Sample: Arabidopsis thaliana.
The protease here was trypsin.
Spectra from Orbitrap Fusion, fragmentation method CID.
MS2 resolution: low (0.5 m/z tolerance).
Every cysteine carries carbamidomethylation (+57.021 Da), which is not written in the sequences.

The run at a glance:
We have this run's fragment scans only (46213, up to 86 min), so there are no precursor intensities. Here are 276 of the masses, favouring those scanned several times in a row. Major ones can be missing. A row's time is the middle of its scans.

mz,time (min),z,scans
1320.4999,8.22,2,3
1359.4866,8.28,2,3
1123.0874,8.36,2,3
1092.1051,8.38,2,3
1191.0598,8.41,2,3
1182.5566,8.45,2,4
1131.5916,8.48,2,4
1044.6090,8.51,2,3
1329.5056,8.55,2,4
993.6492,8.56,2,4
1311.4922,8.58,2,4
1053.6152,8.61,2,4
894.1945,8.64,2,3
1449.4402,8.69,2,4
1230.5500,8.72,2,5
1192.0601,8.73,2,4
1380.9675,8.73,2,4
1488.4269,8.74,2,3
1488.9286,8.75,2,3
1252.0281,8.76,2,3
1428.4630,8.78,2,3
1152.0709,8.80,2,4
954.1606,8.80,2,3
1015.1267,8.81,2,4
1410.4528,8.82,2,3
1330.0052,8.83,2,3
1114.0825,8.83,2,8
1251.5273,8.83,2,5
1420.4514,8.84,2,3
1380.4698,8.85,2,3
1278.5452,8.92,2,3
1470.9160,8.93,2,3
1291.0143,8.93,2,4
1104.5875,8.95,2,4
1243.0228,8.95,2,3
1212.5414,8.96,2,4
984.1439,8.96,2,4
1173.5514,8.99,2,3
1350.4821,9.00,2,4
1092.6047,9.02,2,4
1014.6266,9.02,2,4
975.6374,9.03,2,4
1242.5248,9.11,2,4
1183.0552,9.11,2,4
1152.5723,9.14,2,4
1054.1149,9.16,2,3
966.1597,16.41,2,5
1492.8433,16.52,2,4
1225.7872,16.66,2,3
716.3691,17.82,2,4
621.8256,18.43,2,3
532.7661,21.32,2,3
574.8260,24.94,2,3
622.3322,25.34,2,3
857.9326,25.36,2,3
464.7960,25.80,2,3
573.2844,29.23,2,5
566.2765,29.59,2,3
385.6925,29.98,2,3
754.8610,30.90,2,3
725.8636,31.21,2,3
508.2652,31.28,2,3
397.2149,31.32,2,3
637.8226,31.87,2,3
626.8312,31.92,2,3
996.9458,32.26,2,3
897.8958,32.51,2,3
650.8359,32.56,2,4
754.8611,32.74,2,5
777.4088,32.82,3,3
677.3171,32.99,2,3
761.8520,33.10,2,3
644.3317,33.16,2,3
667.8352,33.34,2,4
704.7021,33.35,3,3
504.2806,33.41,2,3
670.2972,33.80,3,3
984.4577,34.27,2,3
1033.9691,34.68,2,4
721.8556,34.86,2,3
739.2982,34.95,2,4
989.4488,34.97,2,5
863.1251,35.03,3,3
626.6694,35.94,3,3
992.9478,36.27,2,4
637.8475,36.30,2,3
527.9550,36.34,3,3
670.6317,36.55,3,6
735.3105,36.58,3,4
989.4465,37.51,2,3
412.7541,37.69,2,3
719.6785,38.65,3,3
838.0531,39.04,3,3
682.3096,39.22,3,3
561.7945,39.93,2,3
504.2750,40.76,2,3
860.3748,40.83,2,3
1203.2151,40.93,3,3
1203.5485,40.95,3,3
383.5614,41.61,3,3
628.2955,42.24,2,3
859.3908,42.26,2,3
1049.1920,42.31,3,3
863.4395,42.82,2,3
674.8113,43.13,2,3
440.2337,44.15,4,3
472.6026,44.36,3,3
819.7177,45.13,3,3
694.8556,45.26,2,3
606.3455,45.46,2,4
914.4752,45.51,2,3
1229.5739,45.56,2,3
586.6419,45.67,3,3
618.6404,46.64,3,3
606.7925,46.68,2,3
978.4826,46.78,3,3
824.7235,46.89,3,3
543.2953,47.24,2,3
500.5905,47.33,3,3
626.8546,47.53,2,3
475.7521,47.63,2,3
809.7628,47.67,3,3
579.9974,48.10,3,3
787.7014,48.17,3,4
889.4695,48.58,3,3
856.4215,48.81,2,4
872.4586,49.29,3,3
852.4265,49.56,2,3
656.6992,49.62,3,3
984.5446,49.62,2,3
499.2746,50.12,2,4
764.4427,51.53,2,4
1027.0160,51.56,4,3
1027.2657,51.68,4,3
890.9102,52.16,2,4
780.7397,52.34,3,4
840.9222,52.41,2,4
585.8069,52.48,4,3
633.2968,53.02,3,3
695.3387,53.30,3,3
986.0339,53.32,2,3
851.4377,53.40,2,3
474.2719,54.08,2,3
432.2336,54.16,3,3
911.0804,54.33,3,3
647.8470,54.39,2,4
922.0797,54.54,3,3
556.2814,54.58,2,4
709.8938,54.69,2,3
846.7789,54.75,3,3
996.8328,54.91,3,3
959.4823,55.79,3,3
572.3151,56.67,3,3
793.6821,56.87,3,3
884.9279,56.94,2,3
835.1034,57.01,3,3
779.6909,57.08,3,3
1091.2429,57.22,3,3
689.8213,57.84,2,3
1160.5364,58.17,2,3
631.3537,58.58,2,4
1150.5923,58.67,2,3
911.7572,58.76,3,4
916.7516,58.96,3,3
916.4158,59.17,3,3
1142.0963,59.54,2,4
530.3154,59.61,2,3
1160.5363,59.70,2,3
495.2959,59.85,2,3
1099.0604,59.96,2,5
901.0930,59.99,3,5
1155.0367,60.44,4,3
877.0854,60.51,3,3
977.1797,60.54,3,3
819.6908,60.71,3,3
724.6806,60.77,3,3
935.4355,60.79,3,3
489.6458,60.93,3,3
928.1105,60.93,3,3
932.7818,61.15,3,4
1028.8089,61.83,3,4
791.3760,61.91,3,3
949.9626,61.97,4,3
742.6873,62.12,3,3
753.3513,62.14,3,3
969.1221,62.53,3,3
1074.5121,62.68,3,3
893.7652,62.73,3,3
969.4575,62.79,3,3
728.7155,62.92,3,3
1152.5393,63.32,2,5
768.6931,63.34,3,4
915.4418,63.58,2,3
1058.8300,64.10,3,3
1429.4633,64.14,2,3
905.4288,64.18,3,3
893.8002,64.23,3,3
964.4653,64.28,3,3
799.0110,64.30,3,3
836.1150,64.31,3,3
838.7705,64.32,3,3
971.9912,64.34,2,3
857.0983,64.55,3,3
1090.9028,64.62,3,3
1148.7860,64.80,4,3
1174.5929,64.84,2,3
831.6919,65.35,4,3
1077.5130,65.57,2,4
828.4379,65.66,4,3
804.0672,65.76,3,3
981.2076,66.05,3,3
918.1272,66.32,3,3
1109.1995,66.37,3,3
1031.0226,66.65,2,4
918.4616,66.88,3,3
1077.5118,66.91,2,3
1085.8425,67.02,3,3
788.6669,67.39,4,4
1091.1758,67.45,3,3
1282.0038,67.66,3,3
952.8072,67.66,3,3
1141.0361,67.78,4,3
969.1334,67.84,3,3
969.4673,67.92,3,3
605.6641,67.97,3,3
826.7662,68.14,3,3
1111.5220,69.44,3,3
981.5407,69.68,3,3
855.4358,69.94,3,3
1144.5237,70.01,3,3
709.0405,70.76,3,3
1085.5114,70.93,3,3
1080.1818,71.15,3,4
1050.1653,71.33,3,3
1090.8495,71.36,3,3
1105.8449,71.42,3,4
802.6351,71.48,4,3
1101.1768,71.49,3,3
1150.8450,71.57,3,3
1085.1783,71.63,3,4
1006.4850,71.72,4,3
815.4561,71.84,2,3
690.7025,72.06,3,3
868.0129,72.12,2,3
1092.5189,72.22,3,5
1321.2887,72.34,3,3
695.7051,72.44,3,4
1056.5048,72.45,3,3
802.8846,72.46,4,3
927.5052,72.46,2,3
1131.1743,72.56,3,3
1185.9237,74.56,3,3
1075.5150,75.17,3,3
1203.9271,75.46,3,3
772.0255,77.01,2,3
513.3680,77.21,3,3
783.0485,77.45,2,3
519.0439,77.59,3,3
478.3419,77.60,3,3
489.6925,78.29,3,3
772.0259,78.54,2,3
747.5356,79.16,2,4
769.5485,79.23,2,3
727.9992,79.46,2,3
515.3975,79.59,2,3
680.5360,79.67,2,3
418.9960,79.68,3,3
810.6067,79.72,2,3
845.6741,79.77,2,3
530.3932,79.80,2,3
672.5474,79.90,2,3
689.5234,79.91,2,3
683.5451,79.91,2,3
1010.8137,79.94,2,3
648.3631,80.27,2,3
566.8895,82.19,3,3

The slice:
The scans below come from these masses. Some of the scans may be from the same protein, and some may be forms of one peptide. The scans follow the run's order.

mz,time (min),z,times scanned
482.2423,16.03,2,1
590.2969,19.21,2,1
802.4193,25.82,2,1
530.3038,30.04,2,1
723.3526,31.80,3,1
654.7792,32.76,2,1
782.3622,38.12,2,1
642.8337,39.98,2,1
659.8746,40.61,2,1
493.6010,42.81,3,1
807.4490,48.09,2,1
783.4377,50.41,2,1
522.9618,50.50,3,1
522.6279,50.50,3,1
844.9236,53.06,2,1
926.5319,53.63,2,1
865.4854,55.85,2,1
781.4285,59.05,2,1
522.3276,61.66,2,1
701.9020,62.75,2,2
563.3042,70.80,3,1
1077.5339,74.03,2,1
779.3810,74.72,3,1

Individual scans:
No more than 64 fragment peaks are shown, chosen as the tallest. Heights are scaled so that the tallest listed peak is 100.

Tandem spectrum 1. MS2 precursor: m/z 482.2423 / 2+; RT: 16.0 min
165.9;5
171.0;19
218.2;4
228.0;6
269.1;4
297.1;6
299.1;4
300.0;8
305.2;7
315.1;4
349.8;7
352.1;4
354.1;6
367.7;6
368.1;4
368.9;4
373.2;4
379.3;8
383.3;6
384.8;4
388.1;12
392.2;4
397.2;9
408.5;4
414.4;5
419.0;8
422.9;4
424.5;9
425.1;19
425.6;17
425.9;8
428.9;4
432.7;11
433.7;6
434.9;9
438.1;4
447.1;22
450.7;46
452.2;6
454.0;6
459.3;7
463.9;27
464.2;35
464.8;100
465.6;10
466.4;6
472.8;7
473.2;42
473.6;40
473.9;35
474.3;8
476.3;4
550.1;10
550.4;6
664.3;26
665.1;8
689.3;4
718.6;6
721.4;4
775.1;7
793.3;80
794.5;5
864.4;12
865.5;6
Peptide candidates:
  VAENGTSSAK	0.99
Peak assignments: 218.2 y2, 305.2 y3, 392.2 y4, 550.1 y6, 664.3 y7, 793.3 y8, 864.4 y9, 432.7 y9^2, 171.0 b2, 300.0 b3, 476.3 y5-NH3, 388.1 y8-H2O^2, 397.2 b4-NH3 or y8^2, 473.2 p-H2O^2, 665.1 y7 13C, 794.5 y8 13C, 865.5 y9 13C

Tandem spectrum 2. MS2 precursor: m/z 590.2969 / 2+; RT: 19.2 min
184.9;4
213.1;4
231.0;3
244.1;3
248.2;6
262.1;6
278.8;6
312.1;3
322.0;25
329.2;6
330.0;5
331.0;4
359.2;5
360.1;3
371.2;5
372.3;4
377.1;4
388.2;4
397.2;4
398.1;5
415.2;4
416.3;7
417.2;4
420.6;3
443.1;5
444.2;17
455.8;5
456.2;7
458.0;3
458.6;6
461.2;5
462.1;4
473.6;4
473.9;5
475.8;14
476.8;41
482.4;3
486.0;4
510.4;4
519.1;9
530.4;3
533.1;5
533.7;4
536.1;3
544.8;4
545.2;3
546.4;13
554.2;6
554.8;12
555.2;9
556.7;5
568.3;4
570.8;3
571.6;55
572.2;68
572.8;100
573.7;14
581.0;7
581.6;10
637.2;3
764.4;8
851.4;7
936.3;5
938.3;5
Peptide candidates:
  AAVSSSSSSTAPK	0.99
Peak assignments: 851.4 y9, 519.1 y11^2, 554.8 y12^2, 329.2 b4, 572.2 b7-H2O, 388.2 a5, 581.6 p-H2O^2

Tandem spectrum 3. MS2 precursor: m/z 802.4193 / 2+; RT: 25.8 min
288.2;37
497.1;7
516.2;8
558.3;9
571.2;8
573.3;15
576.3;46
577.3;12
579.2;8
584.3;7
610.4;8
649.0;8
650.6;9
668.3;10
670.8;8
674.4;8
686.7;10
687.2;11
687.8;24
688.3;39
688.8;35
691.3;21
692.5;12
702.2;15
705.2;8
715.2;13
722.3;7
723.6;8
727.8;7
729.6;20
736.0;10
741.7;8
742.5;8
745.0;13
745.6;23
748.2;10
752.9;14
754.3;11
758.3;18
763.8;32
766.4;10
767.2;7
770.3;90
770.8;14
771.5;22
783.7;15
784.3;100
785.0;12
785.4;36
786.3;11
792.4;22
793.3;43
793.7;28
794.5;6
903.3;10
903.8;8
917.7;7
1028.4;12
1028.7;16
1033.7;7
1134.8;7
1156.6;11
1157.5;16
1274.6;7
Peptide candidates:
  ISENEKVLDKGTDR	0.99
Peak assignments: 576.3 y5, 691.3 y6, 903.3 y8, 1274.6 y11, 573.3 b5, 1028.7 b9, 1156.6 b10, 558.3 y5-H2O, 674.4 y6-NH3, 793.3 p-H2O^2, 577.3 y5 13C

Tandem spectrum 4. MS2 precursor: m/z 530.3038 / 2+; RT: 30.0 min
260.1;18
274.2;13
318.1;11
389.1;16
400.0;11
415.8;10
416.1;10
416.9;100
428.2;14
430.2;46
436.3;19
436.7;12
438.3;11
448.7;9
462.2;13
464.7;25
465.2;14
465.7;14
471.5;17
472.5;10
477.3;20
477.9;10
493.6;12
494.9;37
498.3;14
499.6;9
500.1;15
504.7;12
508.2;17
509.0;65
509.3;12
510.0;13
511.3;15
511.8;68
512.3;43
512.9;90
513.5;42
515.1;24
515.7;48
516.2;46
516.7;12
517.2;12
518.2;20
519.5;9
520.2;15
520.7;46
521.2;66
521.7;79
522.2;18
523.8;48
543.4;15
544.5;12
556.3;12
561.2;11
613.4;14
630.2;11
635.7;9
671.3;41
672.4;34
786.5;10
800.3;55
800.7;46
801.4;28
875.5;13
Peptide candidates:
  MKEQLGVVR	0.99
Peak assignments: 274.2 y2, 430.2 y4, 543.4 y5, 671.3 y6, 800.3 y7, 464.7 y8^2, 260.1 b2, 389.1 b3, 630.2 b5, 500.1 b4-NH3, 521.2 p-H2O^2

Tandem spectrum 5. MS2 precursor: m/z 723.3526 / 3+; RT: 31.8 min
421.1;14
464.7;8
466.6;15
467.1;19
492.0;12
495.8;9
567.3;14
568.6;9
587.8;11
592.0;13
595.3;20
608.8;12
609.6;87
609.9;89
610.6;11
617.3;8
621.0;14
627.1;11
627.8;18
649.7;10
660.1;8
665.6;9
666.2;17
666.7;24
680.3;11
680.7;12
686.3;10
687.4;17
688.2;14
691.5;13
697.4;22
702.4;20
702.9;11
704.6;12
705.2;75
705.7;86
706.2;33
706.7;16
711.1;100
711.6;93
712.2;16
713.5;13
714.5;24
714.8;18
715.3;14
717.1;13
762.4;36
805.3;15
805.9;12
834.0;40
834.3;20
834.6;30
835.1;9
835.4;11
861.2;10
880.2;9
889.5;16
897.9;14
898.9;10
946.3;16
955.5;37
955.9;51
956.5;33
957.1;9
Peptide candidates:
  EKDQGSISSTSDLYGNRGPR with an M+1 precursor	0.90
Peak assignments: 705.7 y13^2, 834.0 y16^2, 897.9 y17^2, 955.9 y18^2, 617.3 a6

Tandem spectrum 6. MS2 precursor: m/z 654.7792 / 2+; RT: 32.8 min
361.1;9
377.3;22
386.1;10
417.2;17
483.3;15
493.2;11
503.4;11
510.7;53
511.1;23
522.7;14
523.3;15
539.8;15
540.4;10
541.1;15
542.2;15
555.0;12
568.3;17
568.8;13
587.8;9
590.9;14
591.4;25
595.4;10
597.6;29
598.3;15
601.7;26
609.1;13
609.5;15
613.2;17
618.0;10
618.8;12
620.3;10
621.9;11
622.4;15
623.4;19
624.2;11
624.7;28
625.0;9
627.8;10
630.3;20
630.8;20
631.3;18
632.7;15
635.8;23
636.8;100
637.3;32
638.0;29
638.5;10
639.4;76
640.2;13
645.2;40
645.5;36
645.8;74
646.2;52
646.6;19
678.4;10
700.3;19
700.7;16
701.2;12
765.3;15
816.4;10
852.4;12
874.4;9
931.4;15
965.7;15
Peptide candidates:
  (ac)-MDPASSSSSNQR	0.99
Peak assignments: 417.2 y3, 591.4 y5, 678.4 y6, 765.3 y7, 852.4 y8, 510.7 y10^2, 386.1 b3, 613.2 b6-H2O, 700.3 b7-H2O, 874.4 b9-H2O, 645.8 p-H2O^2

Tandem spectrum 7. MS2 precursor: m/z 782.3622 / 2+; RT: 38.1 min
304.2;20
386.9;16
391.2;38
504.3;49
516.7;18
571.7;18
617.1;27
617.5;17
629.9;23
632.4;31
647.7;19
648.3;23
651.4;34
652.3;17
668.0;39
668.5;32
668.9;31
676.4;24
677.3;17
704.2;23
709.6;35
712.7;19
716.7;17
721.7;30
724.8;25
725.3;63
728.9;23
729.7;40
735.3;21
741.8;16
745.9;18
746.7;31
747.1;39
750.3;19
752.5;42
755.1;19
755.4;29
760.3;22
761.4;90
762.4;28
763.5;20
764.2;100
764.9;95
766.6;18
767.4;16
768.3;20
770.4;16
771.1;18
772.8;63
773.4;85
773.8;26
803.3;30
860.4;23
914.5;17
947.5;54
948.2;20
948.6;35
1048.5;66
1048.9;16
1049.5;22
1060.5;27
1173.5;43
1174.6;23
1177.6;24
Peptide candidates:
  AGEEETSVEQLSER	0.99
Peak assignments: 304.2 y2, 391.2 y3, 504.3 y4, 632.4 y5, 761.4 y6, 860.4 y7, 947.5 y8, 1048.5 y9, 1177.6 y10, 747.1 y13^2, 617.1 b6, 704.2 b7, 803.3 b8, 1060.5 b10, 1173.5 b11, 773.4 p-H2O^2, 762.4 y6 13C, 1174.6 b11 13C

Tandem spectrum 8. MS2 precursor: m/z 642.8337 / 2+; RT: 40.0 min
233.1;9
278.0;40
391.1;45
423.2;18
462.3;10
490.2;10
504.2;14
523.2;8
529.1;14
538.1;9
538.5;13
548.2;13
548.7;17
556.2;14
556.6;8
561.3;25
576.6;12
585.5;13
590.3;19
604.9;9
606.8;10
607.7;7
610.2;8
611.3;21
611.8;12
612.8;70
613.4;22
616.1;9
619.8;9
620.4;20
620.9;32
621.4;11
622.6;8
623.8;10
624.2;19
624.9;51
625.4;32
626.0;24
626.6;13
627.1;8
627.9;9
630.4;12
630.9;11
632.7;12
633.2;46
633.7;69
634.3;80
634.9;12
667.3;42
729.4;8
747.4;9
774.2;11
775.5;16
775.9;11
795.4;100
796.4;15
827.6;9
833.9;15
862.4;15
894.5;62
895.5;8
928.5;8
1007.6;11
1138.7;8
Peptide candidates:
  YNLVKEDFTR	0.99
Peak assignments: 423.2 y3, 538.1 y4, 667.3 y5, 795.4 y6, 894.5 y7, 1007.6 y8, 561.3 y9^2, 278.0 b2, 391.1 b3, 490.2 b4, 747.4 b6, 862.4 b7, 729.4 b6-H2O, 462.3 a4, 634.3 p-H2O^2, 796.4 y6 13C, 895.5 y7 13C

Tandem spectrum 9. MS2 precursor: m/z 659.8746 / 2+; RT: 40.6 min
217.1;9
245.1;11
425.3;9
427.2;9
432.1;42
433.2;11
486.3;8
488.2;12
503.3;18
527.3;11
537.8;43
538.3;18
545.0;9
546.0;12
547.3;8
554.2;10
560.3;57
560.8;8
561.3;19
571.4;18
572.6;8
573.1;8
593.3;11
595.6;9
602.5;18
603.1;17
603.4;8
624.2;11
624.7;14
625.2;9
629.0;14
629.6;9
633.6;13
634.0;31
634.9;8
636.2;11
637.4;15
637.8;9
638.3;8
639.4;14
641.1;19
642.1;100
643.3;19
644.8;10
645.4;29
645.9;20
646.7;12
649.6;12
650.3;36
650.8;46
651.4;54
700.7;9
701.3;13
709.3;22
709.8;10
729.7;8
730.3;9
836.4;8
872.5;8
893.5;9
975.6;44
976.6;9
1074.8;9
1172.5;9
Peptide candidates:
  MLVGGSGDIKLTK	0.90
Peak assignments: 602.5 y5, 975.6 y10, 1074.8 y11, 537.8 y11^2, 245.1 b2, 527.3 b6-H2O, 217.1 a2, 650.8 p-H2O^2, 976.6 y10 13C

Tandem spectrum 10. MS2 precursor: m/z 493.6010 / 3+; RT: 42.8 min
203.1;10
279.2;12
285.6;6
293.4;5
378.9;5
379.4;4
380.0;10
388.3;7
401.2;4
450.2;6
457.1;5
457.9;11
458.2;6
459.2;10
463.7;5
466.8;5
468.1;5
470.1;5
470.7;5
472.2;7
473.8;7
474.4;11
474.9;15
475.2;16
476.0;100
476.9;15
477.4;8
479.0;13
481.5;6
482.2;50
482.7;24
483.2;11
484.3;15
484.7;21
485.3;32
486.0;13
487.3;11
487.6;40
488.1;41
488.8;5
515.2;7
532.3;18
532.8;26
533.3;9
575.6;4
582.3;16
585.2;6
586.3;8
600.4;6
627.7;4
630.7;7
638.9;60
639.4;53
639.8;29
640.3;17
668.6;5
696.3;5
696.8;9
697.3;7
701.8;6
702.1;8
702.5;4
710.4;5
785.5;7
Peptide candidates:
  SDNVVHIEPVLEK	0.95
Peak assignments: 585.2 y5, 482.7 y8^2, 532.3 y9^2, 582.3 y10^2, 638.9 y11^2, 696.8 y12^2, 203.1 b2, 515.2 b5, 487.3 b9-H2O^2 or a5, 487.6 p-H2O^3

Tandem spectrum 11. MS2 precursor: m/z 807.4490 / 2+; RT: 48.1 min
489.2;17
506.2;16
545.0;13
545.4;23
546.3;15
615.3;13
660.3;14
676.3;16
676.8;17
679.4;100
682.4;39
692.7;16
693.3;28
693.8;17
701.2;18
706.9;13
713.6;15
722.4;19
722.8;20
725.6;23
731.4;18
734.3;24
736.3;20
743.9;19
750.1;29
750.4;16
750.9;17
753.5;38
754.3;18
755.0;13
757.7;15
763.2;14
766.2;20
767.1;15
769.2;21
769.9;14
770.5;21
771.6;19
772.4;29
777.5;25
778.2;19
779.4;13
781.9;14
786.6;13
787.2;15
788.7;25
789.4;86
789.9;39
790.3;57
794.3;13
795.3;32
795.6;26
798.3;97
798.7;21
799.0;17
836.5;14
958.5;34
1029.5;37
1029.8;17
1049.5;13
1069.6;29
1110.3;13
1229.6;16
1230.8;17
Peptide candidates:
  VALTSIAYIHPETAK	0.99
Peak assignments: 545.4 y5, 682.4 y6, 795.3 y7, 958.5 y8, 1029.5 y9, 1229.6 y11, 722.4 y13^2, 1069.6 b10, 798.3 p-H2O^2

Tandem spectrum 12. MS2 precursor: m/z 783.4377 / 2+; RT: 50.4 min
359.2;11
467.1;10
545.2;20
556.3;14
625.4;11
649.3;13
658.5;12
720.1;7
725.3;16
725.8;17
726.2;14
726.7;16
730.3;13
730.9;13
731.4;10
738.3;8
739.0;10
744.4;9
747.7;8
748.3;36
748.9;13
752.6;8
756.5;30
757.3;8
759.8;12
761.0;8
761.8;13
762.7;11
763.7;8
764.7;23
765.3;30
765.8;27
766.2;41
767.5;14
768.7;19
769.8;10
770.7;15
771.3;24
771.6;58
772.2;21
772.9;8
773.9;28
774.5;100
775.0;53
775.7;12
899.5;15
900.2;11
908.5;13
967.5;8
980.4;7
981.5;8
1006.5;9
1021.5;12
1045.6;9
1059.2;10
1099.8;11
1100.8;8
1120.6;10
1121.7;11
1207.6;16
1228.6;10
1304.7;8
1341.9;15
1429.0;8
Peptide candidates:
  HSLESLQLISVSPR	0.99
Peak assignments: 359.2 y3, 545.2 y5, 658.5 y6, 771.6 y7, 899.5 y8, 1099.8 y10, 1228.6 y11, 1341.9 y12, 1429.0 y13, 467.1 b4, 908.5 b8, 1021.5 b9, 1207.6 b11, 649.3 b6-H2O, 774.5 p-H2O^2, 1100.8 y10 13C

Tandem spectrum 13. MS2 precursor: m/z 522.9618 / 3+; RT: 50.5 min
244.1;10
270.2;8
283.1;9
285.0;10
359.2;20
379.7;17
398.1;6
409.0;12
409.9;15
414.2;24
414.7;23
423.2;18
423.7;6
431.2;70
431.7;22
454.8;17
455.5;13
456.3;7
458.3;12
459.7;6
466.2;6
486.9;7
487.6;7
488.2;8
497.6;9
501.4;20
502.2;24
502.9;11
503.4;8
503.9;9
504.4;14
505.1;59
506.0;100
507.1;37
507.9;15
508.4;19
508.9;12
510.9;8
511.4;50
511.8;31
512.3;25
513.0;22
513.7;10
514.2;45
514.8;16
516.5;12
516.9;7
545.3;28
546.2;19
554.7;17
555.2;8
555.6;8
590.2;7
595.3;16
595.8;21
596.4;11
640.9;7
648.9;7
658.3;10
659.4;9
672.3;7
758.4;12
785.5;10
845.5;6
Peptide candidates:
  HSLESLQLISVSPR with an M+1 precursor	0.30
  none of these	0.70
Peak assignments: 359.2 y3, 458.3 y4, 545.3 y5, 658.3 y6, 454.8 b8^2, 511.4 b9^2, 516.9 p-H2O^3

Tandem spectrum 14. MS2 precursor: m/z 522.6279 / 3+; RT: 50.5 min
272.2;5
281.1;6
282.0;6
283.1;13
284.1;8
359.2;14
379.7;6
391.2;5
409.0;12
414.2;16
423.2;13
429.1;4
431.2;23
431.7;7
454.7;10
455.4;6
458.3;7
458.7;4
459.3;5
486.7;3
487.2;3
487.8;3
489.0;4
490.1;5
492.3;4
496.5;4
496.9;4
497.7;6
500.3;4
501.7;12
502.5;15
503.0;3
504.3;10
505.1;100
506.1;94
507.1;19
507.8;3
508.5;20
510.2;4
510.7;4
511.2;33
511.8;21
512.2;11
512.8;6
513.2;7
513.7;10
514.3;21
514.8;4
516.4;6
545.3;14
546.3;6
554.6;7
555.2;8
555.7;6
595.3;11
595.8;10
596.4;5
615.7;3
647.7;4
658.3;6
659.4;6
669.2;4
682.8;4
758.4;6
Same neutral mass as scan 12, at another charge and at about the same time. The peaks in common include that scan's y3, y5 and y6.
Peptide candidates:
  HSLESLQLISVSPR	0.90
Peak assignments: 272.2 y2, 359.2 y3, 458.3 y4, 545.3 y5, 658.3 y6, 454.7 b8^2, 511.2 b9^2, 502.5 b9-H2O^2, 595.3 b11-H2O^2, 546.3 y5 13C

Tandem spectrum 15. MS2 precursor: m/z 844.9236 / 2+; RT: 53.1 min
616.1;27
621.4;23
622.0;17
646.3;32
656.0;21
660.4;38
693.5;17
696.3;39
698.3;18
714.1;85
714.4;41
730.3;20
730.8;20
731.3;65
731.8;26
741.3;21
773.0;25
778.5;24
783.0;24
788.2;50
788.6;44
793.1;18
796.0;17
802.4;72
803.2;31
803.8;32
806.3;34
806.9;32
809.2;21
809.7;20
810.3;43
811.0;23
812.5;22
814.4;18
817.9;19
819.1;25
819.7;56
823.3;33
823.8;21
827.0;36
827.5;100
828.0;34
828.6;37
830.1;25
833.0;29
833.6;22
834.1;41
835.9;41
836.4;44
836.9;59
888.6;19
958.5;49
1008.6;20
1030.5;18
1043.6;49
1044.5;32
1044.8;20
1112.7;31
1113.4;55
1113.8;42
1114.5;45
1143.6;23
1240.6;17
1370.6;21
Peptide candidates:
  FDFHVQLAAPATSER	0.90
Peak assignments: 660.4 y6, 731.3 y7, 802.4 y8, 1043.6 y10, 714.1 y13^2, 646.3 b5, 958.5 b8, 693.5 b13^2, 835.9 p-H2O^2, 1044.5 y10 13C

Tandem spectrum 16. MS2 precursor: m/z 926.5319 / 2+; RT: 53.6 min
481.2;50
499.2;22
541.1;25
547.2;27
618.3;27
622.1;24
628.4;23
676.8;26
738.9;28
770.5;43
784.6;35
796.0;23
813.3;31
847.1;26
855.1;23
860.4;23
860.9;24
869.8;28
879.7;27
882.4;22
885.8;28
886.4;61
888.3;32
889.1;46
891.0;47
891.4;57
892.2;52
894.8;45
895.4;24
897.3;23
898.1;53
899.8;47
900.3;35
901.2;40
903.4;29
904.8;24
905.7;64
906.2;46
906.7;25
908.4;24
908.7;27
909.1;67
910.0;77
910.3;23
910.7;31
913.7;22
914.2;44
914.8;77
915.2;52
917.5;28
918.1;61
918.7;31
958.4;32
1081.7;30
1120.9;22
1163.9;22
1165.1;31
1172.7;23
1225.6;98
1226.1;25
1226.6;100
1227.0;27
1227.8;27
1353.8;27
Peptide candidates:
  ATVNIKPNLQIIADDVK	0.90
Peak assignments: 547.2 y5, 1225.6 y11, 1353.8 y12, 891.0 y16^2, 499.2 b5, 481.2 b5-H2O, 917.5 p-H2O^2

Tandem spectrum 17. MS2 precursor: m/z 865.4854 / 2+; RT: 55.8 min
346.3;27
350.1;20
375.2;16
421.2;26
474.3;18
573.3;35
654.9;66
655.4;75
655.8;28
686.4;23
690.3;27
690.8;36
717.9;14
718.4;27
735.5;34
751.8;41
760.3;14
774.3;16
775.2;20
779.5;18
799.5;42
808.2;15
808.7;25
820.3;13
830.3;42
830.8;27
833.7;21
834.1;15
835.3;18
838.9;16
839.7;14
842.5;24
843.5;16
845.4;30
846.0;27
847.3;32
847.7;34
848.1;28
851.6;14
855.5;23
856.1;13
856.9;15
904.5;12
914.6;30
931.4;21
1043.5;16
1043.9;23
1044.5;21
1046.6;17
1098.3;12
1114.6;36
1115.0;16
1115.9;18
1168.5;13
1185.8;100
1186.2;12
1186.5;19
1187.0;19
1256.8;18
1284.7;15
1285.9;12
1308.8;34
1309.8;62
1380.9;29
Peptide candidates:
  LFNAVAAEDLIVKGNR	0.99
Peak assignments: 346.3 y3, 474.3 y4, 573.3 y5, 686.4 y6, 799.5 y7, 914.6 y8, 1043.5 y9, 1114.6 y10, 1185.8 y11, 1284.7 y12, 735.5 y14^2, 375.2 b3, 931.4 b9, 1044.5 b10, 1256.8 b12, 1285.9 y12 13C

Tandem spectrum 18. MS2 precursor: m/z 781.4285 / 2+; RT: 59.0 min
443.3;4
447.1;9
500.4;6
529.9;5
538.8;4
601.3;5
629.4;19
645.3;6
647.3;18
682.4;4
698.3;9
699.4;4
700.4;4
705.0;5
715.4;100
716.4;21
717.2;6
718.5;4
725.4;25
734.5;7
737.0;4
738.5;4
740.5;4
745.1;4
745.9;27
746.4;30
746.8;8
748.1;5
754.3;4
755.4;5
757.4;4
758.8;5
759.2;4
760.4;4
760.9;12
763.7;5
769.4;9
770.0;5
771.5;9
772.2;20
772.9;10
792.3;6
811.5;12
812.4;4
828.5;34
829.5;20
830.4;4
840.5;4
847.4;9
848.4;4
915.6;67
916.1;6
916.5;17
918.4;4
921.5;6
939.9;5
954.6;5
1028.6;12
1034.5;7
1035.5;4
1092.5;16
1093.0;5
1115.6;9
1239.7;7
Peptide candidates:
  VFAESISLPDGTVVK	0.90
Peak assignments: 715.4 y7, 828.5 y8, 915.6 y9, 1028.6 y10, 1115.6 y11, 447.1 b4, 647.3 b6, 734.5 b7, 847.4 b8, 601.3 y6-NH3, 811.5 y8-NH3, 629.4 b6-H2O, 812.4 y8-NH3 13C, 848.4 b8 13C

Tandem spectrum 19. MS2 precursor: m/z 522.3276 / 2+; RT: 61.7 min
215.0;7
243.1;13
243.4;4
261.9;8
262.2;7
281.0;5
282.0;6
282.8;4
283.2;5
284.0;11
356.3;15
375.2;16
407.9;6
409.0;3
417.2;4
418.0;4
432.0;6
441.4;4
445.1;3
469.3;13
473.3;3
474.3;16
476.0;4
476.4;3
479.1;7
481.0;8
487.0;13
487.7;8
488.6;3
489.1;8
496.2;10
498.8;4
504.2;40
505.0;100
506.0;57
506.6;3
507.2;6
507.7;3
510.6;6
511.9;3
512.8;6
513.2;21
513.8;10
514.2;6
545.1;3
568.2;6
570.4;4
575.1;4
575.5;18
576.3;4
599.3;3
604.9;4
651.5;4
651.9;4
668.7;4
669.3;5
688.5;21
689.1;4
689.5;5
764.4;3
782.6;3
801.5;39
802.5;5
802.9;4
Peptide candidates:
  LEILTVLSR	0.99
Peak assignments: 262.2 y2, 375.2 y3, 474.3 y4, 575.5 y5, 688.5 y6, 801.5 y7, 243.1 b2, 356.3 b3, 469.3 b4, 570.4 b5, 669.3 b6, 782.6 b7, 764.4 b7-H2O, 513.2 p-H2O^2, 576.3 y5 13C, 802.5 y7 13C

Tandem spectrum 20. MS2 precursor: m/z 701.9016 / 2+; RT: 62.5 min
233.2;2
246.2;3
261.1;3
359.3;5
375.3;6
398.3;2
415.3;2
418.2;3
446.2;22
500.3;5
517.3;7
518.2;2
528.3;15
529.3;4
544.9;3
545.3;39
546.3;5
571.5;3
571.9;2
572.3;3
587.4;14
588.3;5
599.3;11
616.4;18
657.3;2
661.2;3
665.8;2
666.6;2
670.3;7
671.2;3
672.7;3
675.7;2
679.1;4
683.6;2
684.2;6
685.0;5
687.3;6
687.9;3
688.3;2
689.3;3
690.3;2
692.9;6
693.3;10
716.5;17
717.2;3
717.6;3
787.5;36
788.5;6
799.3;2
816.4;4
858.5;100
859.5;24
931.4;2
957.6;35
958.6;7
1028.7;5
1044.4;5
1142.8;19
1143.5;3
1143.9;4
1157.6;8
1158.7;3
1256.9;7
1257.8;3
Relative to scan 17, the neutral mass is about 327.17 Da lighter. The peaks in common include that scan's b3, b9 and b10. Shifted by that mass: scan 17's y5 to 246.2 (y2 here), y6 to 359.3 (y3 here), y8 to 587.4 (y5 here), y9 to 716.5 (y6 here), y10 to 787.5 (y7 here).
Peptide candidates:
  LFNAVAAEDLIVK	0.99
Peak assignments: 246.2 y2, 359.3 y3, 587.4 y5, 716.5 y6, 787.5 y7, 858.5 y8, 957.6 y9, 1028.7 y10, 1142.8 y11, 571.9 y11^2, 261.1 b2, 375.3 b3, 446.2 b4, 545.3 b5, 616.4 b6, 687.3 b7, 816.4 b8, 931.4 b9, 1044.4 b10, 1157.6 b11, 528.3 b5-NH3, 599.3 b6-NH3, 233.2 a2, 418.2 a4, 517.3 a5, 692.9 p-H2O^2, 529.3 b5-NH3 13C, 546.3 b5 13C, 859.5 y8 13C, 958.6 y9 13C, 1158.7 b11 13C

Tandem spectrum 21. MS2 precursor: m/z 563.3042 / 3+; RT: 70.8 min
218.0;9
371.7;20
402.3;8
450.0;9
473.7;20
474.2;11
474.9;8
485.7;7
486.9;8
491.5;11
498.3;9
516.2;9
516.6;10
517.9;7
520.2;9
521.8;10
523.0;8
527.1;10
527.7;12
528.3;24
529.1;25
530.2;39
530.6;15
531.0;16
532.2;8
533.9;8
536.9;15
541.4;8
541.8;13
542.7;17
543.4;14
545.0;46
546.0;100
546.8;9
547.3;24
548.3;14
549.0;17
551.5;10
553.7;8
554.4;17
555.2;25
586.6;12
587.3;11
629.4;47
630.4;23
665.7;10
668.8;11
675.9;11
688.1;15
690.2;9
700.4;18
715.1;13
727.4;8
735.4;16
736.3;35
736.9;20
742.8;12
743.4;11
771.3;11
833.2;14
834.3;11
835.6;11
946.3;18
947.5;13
Peptide candidates:
  LLDCSEDILLNLAAK	0.90
Peak assignments: 218.0 y2, 402.3 y4, 516.2 y5, 629.4 y6, 371.7 y7^2, 485.7 y9^2, 833.2 b7, 946.3 b8, 473.7 b8^2, 530.2 b9^2, 736.3 b13^2, 771.3 b14^2, 498.3 y5-H2O, 541.4 y10-H2O^2, 700.4 b12^2 or b6-H2O, 630.4 y6 13C, 947.5 b8 13C

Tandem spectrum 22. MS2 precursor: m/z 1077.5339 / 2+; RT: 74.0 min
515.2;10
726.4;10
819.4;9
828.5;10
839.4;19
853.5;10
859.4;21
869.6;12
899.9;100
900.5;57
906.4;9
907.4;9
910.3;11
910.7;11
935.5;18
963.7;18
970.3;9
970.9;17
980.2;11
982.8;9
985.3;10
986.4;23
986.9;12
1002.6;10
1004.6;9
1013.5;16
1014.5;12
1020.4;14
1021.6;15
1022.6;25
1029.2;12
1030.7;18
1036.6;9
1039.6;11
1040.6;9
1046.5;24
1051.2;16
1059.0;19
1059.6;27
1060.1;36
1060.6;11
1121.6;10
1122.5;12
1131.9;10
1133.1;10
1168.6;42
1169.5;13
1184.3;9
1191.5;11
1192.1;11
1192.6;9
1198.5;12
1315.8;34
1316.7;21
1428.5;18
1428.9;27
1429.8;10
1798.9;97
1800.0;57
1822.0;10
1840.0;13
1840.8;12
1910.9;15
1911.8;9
Peptide candidates:
  AAAAAPCILFFDEFDSIAPK	0.99
Peak assignments: 515.2 y5, 906.4 y8, 1021.6 y9, 1168.6 y10, 1315.8 y11, 1428.9 y12, 1798.9 y15, 899.9 y15^2, 935.5 y16^2, 970.9 y17^2, 726.4 b8, 839.4 b9, 986.4 b10, 1840.0 b17, 1910.9 b18, 1822.0 b17-H2O, 1169.5 y10 13C, 1316.7 y11 13C, 1429.8 y12 13C, 1800.0 y15 13C, 1911.8 b18 13C

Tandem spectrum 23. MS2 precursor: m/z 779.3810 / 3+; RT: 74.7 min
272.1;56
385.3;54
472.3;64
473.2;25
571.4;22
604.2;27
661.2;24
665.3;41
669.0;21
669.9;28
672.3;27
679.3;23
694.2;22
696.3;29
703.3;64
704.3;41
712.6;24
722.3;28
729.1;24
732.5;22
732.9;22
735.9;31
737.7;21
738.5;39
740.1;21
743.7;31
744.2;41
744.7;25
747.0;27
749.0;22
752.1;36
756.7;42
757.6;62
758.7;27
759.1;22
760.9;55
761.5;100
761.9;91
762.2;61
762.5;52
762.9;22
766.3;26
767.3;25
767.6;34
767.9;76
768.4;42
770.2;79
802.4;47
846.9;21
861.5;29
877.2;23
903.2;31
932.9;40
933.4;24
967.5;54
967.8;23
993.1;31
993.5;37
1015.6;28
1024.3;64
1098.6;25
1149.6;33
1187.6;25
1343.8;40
Peptide candidates:
  (ac)-METEAVVNTVAGVDCFVSLPR	0.99
Peak assignments: 272.1 y2, 385.3 y3, 472.3 y4, 571.4 y5, 993.5 y8, 1149.6 y10, 767.9 y14^2, 604.2 b5, 703.3 b6, 802.4 b7, 1187.6 b11, 1343.8 b13, 672.3 b13^2, 932.9 b17^2, 861.5 y7-NH3, 967.5 y18^2 or b18-H2O^2, 473.2 y4 13C

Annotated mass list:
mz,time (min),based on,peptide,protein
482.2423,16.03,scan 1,VAENGTSSAK,PEX1
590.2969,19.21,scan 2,AAVSSSSSSTAPK,CLSC5
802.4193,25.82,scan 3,ISENEKVLDKGTDR,PEX1
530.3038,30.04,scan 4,MKEQLGVVR,SAC7
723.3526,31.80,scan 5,EKDQGSISSTSDLYGNRGPR with an M+1 precursor,YTH domain-containing family protein (Q9LVM8)
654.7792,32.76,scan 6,(ac)-MDPASSSSSNQR,YTH domain-containing family protein (Q9LVM8)
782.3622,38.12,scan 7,AGEEETSVEQLSER,YTH domain-containing family protein (Q9LVM8)
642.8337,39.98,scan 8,YNLVKEDFTR,PEX1
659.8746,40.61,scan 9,MLVGGSGDIKLTK,CCT6A (or a close relative)
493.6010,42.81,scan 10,SDNVVHIEPVLEK,PEX1
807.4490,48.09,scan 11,VALTSIAYIHPETAK,PEX1
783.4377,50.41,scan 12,HSLESLQLISVSPR,PEX1
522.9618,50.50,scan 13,HSLESLQLISVSPR with an M+1 precursor (only a guess),"PEX1, if the peptide is right"
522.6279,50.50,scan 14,HSLESLQLISVSPR,PEX1
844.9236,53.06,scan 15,FDFHVQLAAPATSER,PEX1
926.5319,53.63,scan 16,ATVNIKPNLQIIADDVK,ABCI7
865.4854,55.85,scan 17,LFNAVAAEDLIVKGNR,THI1
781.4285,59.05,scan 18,VFAESISLPDGTVVK,PEX1
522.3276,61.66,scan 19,LEILTVLSR,PEX1
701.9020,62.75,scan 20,LFNAVAAEDLIVK,THI1
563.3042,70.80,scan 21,LLDCSEDILLNLAAK,PEX1
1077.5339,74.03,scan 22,AAAAAPCILFFDEFDSIAPK,PEX1
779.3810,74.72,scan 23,(ac)-METEAVVNTVAGVDCFVSLPR,PEX1

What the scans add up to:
- Scans 1, 3, 8, 10, 11, 12, 14, 15, 18, 19, 21, 22 and 23: 12 peptides of Peroxisomal ATPase PEX1 (PEX1, Q9FNP1). These scans cover residues 14-34, 82-96, 228-242, 244-257, 280-289, 353-366, 519-531, 735-749, 761-775, 809-818, 933-952 and 1018-1026 of its 1130 residues. Scan 13 may belong here too.
- Scans 5, 6 and 7: 3 peptides of YTH domain-containing family protein (Q9LVM8). These scans cover residues 1-12, 284-303 and 519-532 of its 552 residues.
- Scans 17 and 20: 2 peptides of Thiamine thiazole synthase, chloroplastic (THI1, Q38814). These scans cover residues 181-196 of its 349 residues.